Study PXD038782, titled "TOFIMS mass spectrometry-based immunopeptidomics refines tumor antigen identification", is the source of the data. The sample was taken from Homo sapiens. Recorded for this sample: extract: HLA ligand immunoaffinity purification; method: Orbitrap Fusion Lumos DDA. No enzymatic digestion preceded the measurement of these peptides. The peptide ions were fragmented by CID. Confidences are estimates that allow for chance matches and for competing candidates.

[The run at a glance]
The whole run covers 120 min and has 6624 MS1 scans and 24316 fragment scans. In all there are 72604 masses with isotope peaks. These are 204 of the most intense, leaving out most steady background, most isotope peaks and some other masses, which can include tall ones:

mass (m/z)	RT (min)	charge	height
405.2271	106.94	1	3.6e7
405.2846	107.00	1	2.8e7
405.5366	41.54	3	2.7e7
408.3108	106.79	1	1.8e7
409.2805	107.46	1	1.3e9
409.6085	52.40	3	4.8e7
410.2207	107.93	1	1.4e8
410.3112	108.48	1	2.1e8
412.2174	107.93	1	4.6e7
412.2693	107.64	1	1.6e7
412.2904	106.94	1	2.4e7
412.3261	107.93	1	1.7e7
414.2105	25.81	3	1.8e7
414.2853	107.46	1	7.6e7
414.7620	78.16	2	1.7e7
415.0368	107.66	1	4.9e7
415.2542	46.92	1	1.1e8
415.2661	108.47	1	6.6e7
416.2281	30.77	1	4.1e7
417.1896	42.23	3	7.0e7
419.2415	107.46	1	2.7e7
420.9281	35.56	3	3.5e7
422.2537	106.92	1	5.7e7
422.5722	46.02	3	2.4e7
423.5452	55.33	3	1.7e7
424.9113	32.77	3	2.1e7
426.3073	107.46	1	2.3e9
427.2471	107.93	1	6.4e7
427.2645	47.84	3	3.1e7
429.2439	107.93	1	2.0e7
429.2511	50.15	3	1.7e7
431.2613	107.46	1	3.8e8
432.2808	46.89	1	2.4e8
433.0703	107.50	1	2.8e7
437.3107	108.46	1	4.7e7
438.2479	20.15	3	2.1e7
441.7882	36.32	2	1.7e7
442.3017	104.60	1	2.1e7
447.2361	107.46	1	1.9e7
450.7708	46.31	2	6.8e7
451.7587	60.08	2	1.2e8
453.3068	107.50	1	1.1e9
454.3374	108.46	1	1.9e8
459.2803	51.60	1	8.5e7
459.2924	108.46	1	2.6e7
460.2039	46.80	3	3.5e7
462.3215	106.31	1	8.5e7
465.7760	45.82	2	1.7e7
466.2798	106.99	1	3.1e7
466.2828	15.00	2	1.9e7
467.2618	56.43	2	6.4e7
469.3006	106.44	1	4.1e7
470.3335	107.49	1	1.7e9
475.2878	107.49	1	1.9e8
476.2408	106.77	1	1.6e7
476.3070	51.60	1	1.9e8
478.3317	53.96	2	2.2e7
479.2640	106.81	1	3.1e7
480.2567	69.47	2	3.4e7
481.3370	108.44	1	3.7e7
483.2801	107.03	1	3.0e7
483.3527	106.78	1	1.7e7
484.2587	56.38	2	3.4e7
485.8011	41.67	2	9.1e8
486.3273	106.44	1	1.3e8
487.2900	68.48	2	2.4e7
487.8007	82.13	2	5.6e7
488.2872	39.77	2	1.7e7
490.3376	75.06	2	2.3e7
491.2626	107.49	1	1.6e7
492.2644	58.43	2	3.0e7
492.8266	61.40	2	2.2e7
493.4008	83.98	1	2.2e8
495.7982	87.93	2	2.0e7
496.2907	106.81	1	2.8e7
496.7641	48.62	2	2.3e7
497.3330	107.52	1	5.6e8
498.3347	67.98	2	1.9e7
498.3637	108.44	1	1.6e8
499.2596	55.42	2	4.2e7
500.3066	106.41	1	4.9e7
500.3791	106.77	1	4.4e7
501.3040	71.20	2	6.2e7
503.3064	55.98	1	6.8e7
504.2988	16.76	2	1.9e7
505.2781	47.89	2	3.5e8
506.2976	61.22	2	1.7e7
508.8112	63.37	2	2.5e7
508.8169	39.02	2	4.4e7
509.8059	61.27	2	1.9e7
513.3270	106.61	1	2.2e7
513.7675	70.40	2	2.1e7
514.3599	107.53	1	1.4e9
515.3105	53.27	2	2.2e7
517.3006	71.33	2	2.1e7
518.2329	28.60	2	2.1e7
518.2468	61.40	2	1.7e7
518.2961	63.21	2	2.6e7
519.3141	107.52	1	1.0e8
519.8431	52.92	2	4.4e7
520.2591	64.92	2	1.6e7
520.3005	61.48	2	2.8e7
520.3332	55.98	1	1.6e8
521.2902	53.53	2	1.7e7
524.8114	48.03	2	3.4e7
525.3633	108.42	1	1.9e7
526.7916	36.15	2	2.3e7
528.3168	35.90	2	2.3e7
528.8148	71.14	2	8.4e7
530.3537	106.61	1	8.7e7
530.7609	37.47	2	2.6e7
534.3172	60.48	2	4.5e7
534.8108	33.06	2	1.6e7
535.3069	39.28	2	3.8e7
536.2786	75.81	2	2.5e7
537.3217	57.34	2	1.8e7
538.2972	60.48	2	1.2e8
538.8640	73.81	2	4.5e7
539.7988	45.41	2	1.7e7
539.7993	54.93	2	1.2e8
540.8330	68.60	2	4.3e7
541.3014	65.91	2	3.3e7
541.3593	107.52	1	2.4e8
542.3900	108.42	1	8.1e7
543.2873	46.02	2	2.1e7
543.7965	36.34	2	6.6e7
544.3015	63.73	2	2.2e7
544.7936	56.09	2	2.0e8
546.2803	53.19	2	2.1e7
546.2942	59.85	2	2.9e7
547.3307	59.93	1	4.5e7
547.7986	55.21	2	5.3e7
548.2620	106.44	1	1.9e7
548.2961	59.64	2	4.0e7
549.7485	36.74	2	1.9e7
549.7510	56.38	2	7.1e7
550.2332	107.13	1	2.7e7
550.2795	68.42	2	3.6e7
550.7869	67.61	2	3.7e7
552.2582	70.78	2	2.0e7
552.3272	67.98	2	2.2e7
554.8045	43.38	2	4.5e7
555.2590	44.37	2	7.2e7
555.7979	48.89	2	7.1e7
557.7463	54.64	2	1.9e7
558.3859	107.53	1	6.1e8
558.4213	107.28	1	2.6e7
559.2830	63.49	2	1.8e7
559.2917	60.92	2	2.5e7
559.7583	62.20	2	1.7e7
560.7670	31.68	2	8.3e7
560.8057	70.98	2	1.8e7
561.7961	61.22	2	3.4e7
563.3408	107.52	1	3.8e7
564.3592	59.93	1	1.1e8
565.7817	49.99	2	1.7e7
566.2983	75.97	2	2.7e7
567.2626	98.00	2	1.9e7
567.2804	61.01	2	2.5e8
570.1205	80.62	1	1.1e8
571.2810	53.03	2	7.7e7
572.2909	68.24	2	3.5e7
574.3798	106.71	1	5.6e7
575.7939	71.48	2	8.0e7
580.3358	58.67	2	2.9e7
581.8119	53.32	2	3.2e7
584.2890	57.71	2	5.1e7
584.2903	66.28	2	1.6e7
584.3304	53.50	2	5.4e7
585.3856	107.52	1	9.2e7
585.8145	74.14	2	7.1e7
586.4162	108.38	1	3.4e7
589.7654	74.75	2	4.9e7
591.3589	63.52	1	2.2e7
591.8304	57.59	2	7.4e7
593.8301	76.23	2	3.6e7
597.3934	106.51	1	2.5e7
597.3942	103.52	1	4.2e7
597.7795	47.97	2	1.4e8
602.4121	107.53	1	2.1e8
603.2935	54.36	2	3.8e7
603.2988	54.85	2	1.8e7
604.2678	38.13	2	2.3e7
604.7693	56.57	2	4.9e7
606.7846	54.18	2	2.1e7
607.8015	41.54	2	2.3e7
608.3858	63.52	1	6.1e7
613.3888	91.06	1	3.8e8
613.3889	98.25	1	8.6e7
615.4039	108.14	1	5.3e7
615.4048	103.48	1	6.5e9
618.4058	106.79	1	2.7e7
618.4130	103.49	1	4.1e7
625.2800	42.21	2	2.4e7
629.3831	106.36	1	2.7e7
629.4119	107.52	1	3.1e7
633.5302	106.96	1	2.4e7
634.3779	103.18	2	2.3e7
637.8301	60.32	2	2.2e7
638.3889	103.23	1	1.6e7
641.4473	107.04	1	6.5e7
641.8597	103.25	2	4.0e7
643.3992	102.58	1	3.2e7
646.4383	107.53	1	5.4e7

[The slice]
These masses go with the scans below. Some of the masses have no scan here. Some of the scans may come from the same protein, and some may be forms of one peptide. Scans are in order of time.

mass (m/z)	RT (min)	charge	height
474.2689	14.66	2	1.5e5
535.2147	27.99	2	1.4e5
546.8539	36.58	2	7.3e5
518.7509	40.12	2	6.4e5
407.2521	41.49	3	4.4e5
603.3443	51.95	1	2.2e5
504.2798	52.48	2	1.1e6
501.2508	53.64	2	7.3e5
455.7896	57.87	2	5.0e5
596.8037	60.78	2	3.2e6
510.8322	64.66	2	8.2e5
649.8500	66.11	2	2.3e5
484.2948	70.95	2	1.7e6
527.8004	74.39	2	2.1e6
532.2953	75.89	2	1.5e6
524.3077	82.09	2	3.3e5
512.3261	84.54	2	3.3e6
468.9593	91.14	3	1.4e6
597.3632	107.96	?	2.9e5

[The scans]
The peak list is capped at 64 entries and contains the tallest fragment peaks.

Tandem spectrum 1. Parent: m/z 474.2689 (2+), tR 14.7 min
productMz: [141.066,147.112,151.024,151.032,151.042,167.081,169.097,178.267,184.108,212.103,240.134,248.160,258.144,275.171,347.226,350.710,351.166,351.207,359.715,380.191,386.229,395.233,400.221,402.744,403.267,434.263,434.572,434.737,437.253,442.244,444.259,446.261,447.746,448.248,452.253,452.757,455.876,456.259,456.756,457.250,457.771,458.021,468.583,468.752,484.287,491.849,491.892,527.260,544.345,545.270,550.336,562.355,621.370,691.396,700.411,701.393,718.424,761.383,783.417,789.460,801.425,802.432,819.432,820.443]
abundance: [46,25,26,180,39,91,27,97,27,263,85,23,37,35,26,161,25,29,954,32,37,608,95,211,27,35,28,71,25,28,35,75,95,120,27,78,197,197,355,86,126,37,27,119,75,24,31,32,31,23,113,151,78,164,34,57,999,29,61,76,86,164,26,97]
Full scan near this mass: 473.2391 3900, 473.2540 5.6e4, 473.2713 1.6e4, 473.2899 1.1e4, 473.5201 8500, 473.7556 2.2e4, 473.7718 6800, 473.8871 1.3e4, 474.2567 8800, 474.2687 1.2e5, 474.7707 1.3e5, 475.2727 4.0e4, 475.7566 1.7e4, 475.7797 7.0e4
Fragment ions: 147.112: y1, 275.171: y2, 403.267: y3, 550.336: y4, 621.370: y5, 718.424: y6, 359.715: y6++, 789.460: y7, 395.233: y7++, 545.270: b6, 801.425: b8, 258.144: y2-NH3, 701.393: y6-NH3, 141.066: b2-H2O, 212.103: b3-H2O, 380.191: b5-H2O, 527.260: b6-H2O, 783.417: b8-H2O, 169.097: internal-AP, 240.134: internal-APA, 444.259: internal-PAFK
Plausible peptides:
- GTAPAFKQK (99%)

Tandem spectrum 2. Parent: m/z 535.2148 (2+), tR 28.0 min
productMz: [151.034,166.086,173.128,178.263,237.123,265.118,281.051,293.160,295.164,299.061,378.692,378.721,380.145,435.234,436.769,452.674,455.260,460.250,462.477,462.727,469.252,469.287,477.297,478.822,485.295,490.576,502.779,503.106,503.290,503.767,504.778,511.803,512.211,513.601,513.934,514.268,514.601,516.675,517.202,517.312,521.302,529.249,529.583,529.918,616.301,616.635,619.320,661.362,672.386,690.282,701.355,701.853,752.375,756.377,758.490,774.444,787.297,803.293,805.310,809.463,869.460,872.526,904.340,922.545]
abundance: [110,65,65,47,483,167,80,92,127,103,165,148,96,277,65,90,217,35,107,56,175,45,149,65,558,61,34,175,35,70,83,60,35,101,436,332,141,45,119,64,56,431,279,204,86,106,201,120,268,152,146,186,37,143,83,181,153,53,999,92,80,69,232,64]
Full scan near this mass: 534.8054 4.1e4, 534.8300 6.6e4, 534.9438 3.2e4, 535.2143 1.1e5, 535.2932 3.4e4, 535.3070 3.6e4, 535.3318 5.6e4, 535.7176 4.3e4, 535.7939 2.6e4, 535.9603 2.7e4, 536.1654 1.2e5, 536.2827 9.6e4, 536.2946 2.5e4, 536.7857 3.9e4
Fragment ions: 166.086: y1, 690.282: y6, 805.310: y7, 265.118: b2, 380.145: b3, 803.293: b7, 904.340: b8, 452.674: b8++, 787.297: y7-H2O, 237.123: a2
Plausible peptides:
- TYDGNHDTF (99%)

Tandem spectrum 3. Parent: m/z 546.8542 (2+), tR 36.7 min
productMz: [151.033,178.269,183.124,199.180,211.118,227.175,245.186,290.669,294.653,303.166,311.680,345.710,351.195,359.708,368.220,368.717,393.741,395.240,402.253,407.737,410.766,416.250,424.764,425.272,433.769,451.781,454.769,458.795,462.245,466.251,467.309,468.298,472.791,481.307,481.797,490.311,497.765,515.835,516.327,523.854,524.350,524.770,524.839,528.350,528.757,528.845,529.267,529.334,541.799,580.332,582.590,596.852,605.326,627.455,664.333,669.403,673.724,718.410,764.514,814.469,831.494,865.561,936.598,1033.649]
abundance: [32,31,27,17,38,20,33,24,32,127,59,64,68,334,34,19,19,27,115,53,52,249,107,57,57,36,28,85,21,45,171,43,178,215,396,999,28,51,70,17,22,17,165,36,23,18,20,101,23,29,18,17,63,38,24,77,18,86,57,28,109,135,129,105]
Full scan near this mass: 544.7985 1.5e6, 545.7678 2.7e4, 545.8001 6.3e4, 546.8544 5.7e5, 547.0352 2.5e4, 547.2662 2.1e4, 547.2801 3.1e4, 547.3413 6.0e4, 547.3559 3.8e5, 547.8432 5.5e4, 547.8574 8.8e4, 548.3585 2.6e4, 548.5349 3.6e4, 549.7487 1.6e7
Fragment ions: 245.186: y2, 627.455: y5, 764.514: y6, 865.561: y7, 936.598: y8, 466.251: b4, 311.680: b5++, 368.220: b6++, 424.764: b7++, 481.307: b8++, 227.175: y2-H2O, 211.118: b2-NH3, 605.326: b5-NH3, 303.166: b5-NH3++, 718.410: b6-NH3, 359.708: b6-NH3++, 831.494: b7-NH3, 416.250: b7-NH3++, 472.791: b8-NH3++
Plausible peptides:
- RATHRLLLL (99%)

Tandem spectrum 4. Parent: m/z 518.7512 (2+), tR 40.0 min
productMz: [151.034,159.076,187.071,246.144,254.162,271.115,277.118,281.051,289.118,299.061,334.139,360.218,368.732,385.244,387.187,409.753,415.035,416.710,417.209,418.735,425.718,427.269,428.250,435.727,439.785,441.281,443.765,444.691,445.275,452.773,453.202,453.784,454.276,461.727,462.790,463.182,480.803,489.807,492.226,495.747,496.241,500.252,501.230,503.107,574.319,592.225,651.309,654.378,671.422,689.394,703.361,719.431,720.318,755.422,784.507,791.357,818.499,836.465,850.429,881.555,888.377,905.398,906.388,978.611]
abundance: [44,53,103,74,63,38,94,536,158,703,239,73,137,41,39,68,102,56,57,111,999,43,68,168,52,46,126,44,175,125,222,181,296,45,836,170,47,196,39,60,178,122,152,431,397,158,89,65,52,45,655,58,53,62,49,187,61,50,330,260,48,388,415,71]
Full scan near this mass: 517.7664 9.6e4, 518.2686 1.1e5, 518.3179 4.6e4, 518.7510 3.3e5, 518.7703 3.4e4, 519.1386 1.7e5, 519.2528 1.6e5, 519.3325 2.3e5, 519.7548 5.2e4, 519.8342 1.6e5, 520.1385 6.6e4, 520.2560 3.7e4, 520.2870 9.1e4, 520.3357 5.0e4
Fragment ions: 246.144: y2, 445.275: y4, 574.319: y5, 703.361: y6, 850.429: y7, 425.718: y7++, 187.071: b2, 334.139: b3, 463.182: b4, 592.225: b5, 720.318: b6, 791.357: b7, 905.398: b8, 453.202: b8++, 427.269: y4-H2O, 428.250: y4-NH3, 416.710: y7-H2O++, 417.209: y7-NH3++, 888.377: b8-NH3, 444.691: b8-NH3++, 159.076: a2, 277.118: internal-FE, 387.187: internal-EEK
Plausible peptides:
- DAFEEKANI (99%)

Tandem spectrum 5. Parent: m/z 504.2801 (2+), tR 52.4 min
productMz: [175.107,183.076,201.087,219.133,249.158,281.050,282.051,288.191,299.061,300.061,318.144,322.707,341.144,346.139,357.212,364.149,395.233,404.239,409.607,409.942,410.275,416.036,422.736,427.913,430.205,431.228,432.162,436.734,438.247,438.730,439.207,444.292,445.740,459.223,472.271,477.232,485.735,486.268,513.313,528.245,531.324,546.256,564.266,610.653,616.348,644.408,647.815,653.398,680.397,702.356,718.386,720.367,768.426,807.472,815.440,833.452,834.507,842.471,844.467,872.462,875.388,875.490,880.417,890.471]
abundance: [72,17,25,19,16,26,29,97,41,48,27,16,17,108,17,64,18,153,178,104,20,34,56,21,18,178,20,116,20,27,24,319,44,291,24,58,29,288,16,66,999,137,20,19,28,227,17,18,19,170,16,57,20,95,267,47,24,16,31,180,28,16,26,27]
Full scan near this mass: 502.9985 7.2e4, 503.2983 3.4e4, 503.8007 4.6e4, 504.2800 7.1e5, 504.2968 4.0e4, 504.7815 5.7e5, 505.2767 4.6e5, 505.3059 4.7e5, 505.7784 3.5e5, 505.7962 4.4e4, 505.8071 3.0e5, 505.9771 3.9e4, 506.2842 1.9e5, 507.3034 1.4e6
Fragment ions: 175.107: y2, 288.191: y3, 444.292: y4, 531.324: y5, 644.408: y6, 322.707: y6++, 807.472: y7, 404.239: y7++, 201.087: b2, 364.149: b3, 477.232: b4, 564.266: b5, 720.367: b6, 833.452: b7, 890.471: b8, 445.740: b8++, 513.313: y5-H2O, 395.233: y7-H2O++, 183.076: b2-H2O, 346.139: b3-H2O, 459.223: b4-H2O, 546.256: b5-H2O, 702.356: b6-H2O, 815.440: b7-H2O, 872.462: b8-H2O, 436.734: b8-H2O++
Plausible peptides:
- EAYLSRLGV (99%)

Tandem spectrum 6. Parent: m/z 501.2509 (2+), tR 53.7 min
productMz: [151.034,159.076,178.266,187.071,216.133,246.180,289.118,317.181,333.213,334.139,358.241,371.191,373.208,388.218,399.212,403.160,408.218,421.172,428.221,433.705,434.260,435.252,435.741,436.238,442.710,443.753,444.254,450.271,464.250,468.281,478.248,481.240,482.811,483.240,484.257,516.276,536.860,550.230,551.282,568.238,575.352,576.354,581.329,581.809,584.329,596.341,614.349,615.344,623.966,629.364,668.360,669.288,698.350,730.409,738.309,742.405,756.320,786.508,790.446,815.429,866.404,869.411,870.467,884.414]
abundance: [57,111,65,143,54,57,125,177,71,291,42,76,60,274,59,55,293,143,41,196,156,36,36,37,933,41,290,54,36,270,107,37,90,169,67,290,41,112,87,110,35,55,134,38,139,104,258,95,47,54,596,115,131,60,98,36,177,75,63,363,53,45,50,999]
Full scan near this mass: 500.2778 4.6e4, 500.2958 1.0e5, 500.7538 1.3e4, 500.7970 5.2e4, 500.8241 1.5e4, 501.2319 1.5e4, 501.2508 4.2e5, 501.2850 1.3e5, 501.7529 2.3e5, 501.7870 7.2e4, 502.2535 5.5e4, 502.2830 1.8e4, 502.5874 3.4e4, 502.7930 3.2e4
Fragment ions: 246.180: y2, 333.213: y3, 434.260: y4, 581.329: y5, 668.360: y6, 815.429: y7, 408.218: y7++, 187.071: b2, 334.139: b3, 421.172: b4, 568.238: b5, 669.288: b6, 756.320: b7, 884.414: b8, 442.710: b8++, 399.212: y7-H2O++, 403.160: b4-H2O, 550.230: b5-H2O, 738.309: b7-H2O, 866.404: b8-H2O, 433.705: b8-H2O++, 159.076: a2, 216.133: internal-SK, 317.181: internal-TSK, 464.250: internal-FTSK
Plausible peptides:
- DAFSFTSKV (99%)

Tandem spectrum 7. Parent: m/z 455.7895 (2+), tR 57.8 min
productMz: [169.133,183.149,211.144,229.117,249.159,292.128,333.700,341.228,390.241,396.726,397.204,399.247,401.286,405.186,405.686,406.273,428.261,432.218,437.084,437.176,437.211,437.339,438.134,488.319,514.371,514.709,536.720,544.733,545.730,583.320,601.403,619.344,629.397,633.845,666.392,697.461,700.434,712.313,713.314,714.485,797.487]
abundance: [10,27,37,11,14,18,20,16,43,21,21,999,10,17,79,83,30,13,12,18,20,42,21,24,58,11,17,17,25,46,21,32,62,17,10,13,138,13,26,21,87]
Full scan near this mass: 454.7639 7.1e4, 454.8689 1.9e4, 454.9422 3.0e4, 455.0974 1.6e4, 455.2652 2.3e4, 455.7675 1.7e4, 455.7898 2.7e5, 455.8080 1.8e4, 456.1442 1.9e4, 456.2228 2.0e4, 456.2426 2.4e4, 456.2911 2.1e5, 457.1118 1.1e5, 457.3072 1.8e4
Fragment ions: 401.286: y3, 514.371: y4, 629.397: y5, 700.434: y6, 797.487: y7, 399.247: y7++, 211.144: b2, 397.204: b4, 666.392: b6, 333.700: b6++, 390.241: b7++, 183.149: a2, 229.117: internal-DL
Plausible peptides:
- IPADLRII (99%)

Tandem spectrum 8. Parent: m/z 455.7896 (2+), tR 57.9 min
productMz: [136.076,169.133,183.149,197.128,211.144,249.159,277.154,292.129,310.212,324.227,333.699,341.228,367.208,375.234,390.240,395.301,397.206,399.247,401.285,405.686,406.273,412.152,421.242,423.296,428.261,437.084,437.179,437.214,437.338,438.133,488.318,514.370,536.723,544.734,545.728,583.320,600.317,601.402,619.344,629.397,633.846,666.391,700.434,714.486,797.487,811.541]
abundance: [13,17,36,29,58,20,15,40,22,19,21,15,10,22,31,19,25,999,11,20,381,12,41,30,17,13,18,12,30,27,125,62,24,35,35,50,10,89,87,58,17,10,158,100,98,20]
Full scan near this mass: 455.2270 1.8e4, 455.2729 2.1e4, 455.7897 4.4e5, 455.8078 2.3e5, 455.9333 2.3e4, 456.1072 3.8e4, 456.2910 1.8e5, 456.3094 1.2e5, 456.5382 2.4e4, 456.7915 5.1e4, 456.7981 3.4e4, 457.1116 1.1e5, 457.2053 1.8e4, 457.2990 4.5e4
Same precursor as scan 7 and at about the same time. Recurring here: that scan's b6++, b7++, y3, y4, y5, y6, y7 and y7++.
Fragment ions: 401.285: y3, 514.370: y4, 629.397: y5, 700.434: y6, 797.487: y7, 399.247: y7++, 211.144: b2, 397.206: b4, 666.391: b6, 333.699: b6++, 390.240: b7++, 183.149: a2
Plausible peptides:
- IPADLRII (99%)

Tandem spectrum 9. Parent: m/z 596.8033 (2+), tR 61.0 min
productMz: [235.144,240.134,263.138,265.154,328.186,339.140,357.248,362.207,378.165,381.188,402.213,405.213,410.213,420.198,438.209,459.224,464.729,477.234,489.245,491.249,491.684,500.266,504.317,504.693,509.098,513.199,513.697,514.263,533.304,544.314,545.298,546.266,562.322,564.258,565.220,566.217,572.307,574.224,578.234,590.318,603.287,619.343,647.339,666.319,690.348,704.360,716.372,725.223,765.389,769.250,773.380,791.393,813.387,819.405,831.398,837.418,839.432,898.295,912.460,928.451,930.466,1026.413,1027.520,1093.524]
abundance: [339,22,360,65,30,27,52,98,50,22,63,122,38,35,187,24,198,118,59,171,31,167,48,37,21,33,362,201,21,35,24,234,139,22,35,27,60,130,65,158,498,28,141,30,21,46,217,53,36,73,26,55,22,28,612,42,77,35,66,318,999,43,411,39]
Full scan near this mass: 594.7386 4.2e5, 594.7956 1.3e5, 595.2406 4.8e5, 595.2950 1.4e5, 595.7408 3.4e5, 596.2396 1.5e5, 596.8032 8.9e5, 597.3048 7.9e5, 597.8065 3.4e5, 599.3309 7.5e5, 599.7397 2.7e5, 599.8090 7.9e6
Fragment ions: 265.154: y2, 402.213: y3, 489.245: y4, 546.266: y5, 603.287: y6, 716.372: y7, 831.398: y8, 930.466: y9, 1093.524: y10, 263.138: b2, 362.207: b3, 477.234: b4, 590.318: b5, 647.339: b6, 704.360: b7, 791.393: b8, 928.451: b9, 464.729: b9++, 1027.520: b10, 514.263: b10++, 813.387: y8-H2O, 912.460: y9-H2O, 459.224: b4-H2O, 572.307: b5-H2O, 773.380: b8-H2O, 235.144: a2, 562.322: a5, 619.343: a6, 328.186: internal-VDL, 339.140: internal-GGSH, 378.165: internal-YVD, 381.188: internal-GSHV, 491.249: internal-YVDL
Plausible peptides:
- VYVDLGGSHVF (99%)

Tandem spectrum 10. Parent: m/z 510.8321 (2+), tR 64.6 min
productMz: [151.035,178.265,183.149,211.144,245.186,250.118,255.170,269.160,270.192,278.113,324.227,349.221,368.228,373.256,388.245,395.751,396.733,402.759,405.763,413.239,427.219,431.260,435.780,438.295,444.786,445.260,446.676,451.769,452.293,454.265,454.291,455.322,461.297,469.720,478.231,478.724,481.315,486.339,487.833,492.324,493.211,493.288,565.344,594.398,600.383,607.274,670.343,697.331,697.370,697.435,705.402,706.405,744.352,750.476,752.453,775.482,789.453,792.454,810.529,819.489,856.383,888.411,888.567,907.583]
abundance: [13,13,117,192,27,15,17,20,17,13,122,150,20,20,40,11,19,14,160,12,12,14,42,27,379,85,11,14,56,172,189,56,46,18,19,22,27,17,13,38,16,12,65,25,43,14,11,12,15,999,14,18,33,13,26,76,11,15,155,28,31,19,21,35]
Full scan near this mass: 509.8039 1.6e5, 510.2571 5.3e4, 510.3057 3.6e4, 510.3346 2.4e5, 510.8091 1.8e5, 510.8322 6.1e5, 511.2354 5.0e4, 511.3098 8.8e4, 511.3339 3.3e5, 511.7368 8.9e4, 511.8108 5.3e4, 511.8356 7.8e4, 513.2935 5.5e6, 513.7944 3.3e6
Fragment ions: 373.256: y3, 486.339: y4, 600.383: y5, 697.435: y6, 349.221: y6++, 405.763: y7++, 454.291: y8++, 211.144: b2, 324.227: b3, 402.759: b7++, 452.293: b8++, 183.149: a2, 270.192: internal-LR
Plausible peptides:
- LPLPNLRVV (99%)

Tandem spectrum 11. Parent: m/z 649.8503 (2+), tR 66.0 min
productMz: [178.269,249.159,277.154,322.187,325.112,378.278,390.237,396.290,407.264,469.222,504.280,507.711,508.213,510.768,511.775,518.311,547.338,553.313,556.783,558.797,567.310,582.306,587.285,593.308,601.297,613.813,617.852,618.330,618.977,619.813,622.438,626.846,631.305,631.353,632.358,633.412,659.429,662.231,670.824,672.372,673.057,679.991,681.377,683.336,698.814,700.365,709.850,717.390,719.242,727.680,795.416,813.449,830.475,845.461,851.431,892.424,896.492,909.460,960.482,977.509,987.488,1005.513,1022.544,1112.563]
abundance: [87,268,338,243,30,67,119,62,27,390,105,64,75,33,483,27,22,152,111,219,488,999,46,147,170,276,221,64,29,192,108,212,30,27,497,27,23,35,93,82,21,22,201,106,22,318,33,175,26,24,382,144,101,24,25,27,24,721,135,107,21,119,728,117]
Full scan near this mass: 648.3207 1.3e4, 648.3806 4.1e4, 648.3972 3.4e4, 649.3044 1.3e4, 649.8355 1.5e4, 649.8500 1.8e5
Fragment ions: 322.187: y2, 469.222: y3, 582.306: y4, 681.377: y5, 795.416: y6, 909.460: y7, 1022.544: y8, 511.775: y8++, 593.308: y9++, 277.154: b2, 390.237: b3, 504.280: b4, 717.390: b6, 830.475: b7, 977.509: b8, 567.310: b9++, 518.311: y4-CH4SO, 845.461: y7-CH4SO, 1005.513: y8-NH3, 601.297: b5-NH3, 700.365: b6-NH3, 813.449: b7-NH3, 960.482: b8-NH3, 558.797: b9-NH3++, 249.159: a2, 617.852: p-CH4SO++
Plausible peptides:
- IYLNNVIM[+15.9949]RF (99%)

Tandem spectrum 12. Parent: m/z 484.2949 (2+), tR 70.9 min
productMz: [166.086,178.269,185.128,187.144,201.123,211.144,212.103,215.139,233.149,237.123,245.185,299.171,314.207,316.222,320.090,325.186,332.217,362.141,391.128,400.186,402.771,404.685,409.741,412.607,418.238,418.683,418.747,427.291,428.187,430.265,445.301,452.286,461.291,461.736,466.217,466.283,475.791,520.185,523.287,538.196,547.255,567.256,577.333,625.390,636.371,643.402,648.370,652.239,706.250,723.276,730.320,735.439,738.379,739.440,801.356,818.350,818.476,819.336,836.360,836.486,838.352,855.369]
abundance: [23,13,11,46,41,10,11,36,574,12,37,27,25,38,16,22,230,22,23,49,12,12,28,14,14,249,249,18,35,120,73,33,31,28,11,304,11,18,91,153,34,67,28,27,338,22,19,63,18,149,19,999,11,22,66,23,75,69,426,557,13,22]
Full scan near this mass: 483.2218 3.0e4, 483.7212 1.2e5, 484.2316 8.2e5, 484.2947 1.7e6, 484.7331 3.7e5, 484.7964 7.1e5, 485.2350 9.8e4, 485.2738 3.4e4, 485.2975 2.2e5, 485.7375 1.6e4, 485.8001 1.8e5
Fragment ions: 233.149: y2, 332.217: y3, 445.301: y4, 643.402: y6, 211.144: b2, 325.186: b3, 523.287: b5, 636.371: b6, 735.439: b7, 836.486: b8, 215.139: y2-H2O, 314.207: y3-H2O, 427.291: y4-H2O, 625.390: y6-H2O, 739.440: y7-H2O, 818.476: b8-H2O, 201.123: internal-VT, 212.103: internal-PN
Plausible peptides:
- LPNPTLVTI (99%)
Probably co-isolated: DGM[+15.9949]AFNALI, charge 2, m/z 484.23; its peaks: 245.185: y2, 316.222: y3, 320.090: b3, 391.128: b4, 430.265: y4, 538.196: b5, 577.333: y5, 648.370: y6, 652.239: b6, 723.276: b7, 836.360: b8

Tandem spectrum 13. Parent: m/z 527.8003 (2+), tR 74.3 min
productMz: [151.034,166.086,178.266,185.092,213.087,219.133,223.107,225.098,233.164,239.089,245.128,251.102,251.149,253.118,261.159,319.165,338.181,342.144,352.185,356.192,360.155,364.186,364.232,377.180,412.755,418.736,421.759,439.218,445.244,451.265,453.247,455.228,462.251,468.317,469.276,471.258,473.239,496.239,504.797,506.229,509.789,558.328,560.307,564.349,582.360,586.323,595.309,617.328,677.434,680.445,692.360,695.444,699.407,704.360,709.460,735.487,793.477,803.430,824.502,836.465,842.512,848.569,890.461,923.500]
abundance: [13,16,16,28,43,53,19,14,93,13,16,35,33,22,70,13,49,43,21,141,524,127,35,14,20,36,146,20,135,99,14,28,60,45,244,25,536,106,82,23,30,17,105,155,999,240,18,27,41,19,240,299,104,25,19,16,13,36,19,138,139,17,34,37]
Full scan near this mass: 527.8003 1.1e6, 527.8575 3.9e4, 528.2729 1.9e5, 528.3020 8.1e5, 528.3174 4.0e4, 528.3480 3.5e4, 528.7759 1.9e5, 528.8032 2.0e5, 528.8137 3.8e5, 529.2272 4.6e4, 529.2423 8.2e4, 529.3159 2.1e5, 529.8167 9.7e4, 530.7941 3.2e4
Fragment ions: 219.133: y2, 356.192: y3, 469.276: y4, 582.360: y5, 695.444: y6, 842.512: y7, 421.759: y7++, 213.087: b2, 360.155: b3, 473.239: b4, 586.323: b5, 699.407: b6, 836.465: b7, 418.736: b7++, 923.500: b8, 462.251: b8++, 338.181: y3-H2O, 451.265: y4-H2O, 564.349: y5-H2O, 677.434: y6-H2O, 824.502: y7-H2O, 412.755: y7-H2O++, 342.144: b3-H2O, 455.228: b4-H2O, 453.247: b8-H2O++, 185.092: a2, 445.244: a4, 558.328: a5, 225.098: internal-HS, 233.164: internal-FI-CO, 245.128: internal-PF, 251.149: internal-IH, 261.159: internal-FI, 364.232: internal-IIH
Plausible peptides:
- DPFIIIHSI (99%)

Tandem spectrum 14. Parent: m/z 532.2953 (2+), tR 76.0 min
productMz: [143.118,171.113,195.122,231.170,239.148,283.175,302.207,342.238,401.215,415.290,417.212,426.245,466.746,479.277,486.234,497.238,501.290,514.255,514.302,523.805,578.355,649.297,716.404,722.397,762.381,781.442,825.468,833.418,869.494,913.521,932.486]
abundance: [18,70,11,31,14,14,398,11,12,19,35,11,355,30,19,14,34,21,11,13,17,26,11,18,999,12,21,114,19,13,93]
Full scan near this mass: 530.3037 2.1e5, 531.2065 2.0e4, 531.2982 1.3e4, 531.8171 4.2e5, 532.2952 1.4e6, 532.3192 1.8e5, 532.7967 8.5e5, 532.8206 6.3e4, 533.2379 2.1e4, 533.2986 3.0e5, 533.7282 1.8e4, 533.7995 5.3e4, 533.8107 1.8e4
Fragment ions: 231.170: y2, 302.207: y3, 415.290: y4, 578.355: y5, 486.234: b4, 649.297: b5, 762.381: b6, 833.418: b7, 932.486: b8, 143.118: internal-AV-CO, 171.113: internal-AV
Plausible peptides:
- PYPQYLAVI (99%)

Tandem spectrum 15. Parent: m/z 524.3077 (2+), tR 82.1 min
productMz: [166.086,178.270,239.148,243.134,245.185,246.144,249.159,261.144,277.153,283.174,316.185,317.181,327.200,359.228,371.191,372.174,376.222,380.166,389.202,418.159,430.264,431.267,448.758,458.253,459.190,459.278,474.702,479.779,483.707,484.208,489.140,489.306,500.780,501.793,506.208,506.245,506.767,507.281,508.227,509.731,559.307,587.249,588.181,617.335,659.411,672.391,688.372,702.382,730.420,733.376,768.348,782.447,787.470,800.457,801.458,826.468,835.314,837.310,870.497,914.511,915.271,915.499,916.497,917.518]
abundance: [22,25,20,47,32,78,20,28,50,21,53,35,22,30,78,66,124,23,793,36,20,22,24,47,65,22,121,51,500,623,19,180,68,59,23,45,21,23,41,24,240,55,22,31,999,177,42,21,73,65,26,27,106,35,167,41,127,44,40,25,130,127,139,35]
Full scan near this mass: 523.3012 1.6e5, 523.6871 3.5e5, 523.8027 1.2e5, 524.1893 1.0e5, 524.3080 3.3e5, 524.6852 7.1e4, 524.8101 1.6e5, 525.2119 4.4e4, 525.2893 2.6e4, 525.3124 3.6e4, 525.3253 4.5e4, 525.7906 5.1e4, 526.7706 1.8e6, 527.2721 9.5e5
Fragment ions: 261.144: y2, 389.202: y3, 559.307: y5, 672.391: y6, 277.153: b2, 376.222: b3, 489.306: b4, 659.411: b6, 787.470: b7, 243.134: y2-H2O, 371.191: y3-H2O, 372.174: y3-NH3, 249.159: a2
Plausible peptides:
- IYVIGLQEL (99%)

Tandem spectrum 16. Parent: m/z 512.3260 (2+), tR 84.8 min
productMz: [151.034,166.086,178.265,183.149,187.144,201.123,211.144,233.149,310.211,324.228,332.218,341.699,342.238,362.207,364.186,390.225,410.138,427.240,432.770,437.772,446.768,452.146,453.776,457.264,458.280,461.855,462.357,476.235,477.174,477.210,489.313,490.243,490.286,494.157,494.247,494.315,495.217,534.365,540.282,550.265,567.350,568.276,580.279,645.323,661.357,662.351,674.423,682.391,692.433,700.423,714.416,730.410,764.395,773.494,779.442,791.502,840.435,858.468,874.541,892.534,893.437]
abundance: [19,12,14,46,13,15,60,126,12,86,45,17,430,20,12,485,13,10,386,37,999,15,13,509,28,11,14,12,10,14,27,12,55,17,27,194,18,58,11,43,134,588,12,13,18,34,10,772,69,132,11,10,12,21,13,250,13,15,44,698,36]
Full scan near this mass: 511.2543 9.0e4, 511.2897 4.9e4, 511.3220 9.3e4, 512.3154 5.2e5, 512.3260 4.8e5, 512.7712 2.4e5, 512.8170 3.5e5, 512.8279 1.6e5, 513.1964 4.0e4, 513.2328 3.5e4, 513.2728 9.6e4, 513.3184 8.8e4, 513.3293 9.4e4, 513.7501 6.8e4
Fragment ions: 233.149: y2, 332.218: y3, 490.286: y5, 700.423: y7, 211.144: b2, 324.228: b3, 534.365: b5, 692.433: b7, 791.502: b8, 674.423: b7-H2O, 773.494: b8-H2O, 874.541: b9-H2O, 183.149: a2
Plausible peptides:
- IPLPLGTVTI (99%)
Probably co-isolated: VPIFPQPLI, charge 2, m/z 512.32; its peaks: 310.211: b3, 342.238: y3, 567.350: y5, 682.391: b6, 714.416: y6, 779.442: b7, 892.534: b8

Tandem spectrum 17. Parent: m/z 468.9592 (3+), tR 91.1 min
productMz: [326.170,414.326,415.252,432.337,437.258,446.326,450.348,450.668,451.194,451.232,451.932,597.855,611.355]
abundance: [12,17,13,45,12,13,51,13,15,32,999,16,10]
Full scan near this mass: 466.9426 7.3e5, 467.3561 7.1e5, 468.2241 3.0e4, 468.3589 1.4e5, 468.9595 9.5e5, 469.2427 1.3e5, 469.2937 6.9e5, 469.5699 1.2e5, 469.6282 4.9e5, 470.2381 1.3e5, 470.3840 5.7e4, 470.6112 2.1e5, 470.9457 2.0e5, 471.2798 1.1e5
Fragment ions: -
Plausible peptides: none found

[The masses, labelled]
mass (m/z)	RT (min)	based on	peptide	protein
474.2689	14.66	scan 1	GTAPAFKQK	MYLK
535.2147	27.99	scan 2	TYDGNHDTF	KDELR2 (or a close relative)
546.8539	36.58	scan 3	RATHRLLLL	GNAS
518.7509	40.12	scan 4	DAFEEKANI	MYLK
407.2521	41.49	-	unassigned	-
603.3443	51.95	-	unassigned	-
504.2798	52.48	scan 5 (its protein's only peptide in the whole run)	EAYLSRLGV	UMPS (rests on one peptide)
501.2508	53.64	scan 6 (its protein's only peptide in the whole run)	DAFSFTSKV	HDAC8 (rests on one peptide)
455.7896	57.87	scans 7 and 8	IPADLRII	ATP1A1
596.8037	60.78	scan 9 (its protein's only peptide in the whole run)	VYVDLGGSHVF	BMS1 (rests on one peptide)
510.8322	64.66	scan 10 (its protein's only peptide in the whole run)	LPLPNLRVV	ERBB3 (rests on one peptide)
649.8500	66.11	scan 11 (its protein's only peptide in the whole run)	IYLNNVIM[+15.9949]RF	SRGAP1 (rests on one peptide)
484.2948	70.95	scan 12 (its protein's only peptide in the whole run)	LPNPTLVTI	C5orf22 (rests on one peptide)
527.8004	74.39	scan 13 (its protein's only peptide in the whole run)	DPFIIIHSI	NUDCD1 (rests on one peptide)
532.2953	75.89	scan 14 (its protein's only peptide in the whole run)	PYPQYLAVI	MED29 (rests on one peptide)
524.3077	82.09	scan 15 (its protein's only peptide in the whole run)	IYVIGLQEL	INPP5K (rests on one peptide)
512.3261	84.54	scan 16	IPLPLGTVTI	ATP1A1 (or a close relative)
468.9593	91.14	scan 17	unassigned	-
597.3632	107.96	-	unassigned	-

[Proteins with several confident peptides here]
- Scans 1 and 4: 2 peptides of Myosin light chain kinase, smooth muscle (MYLK, Q15746). These scans cover residues 1095-1103 and 1526-1534 of its 1914 residues.
- Scans 7, 8 and 16: 2 peptides of Sodium/potassium-transporting ATPase subunit alpha-1 (ATP1A1, P05023). These scans cover residues 199-206 and 798-807 of its 1023 residues. 1 of the peptides could also come from a close relative.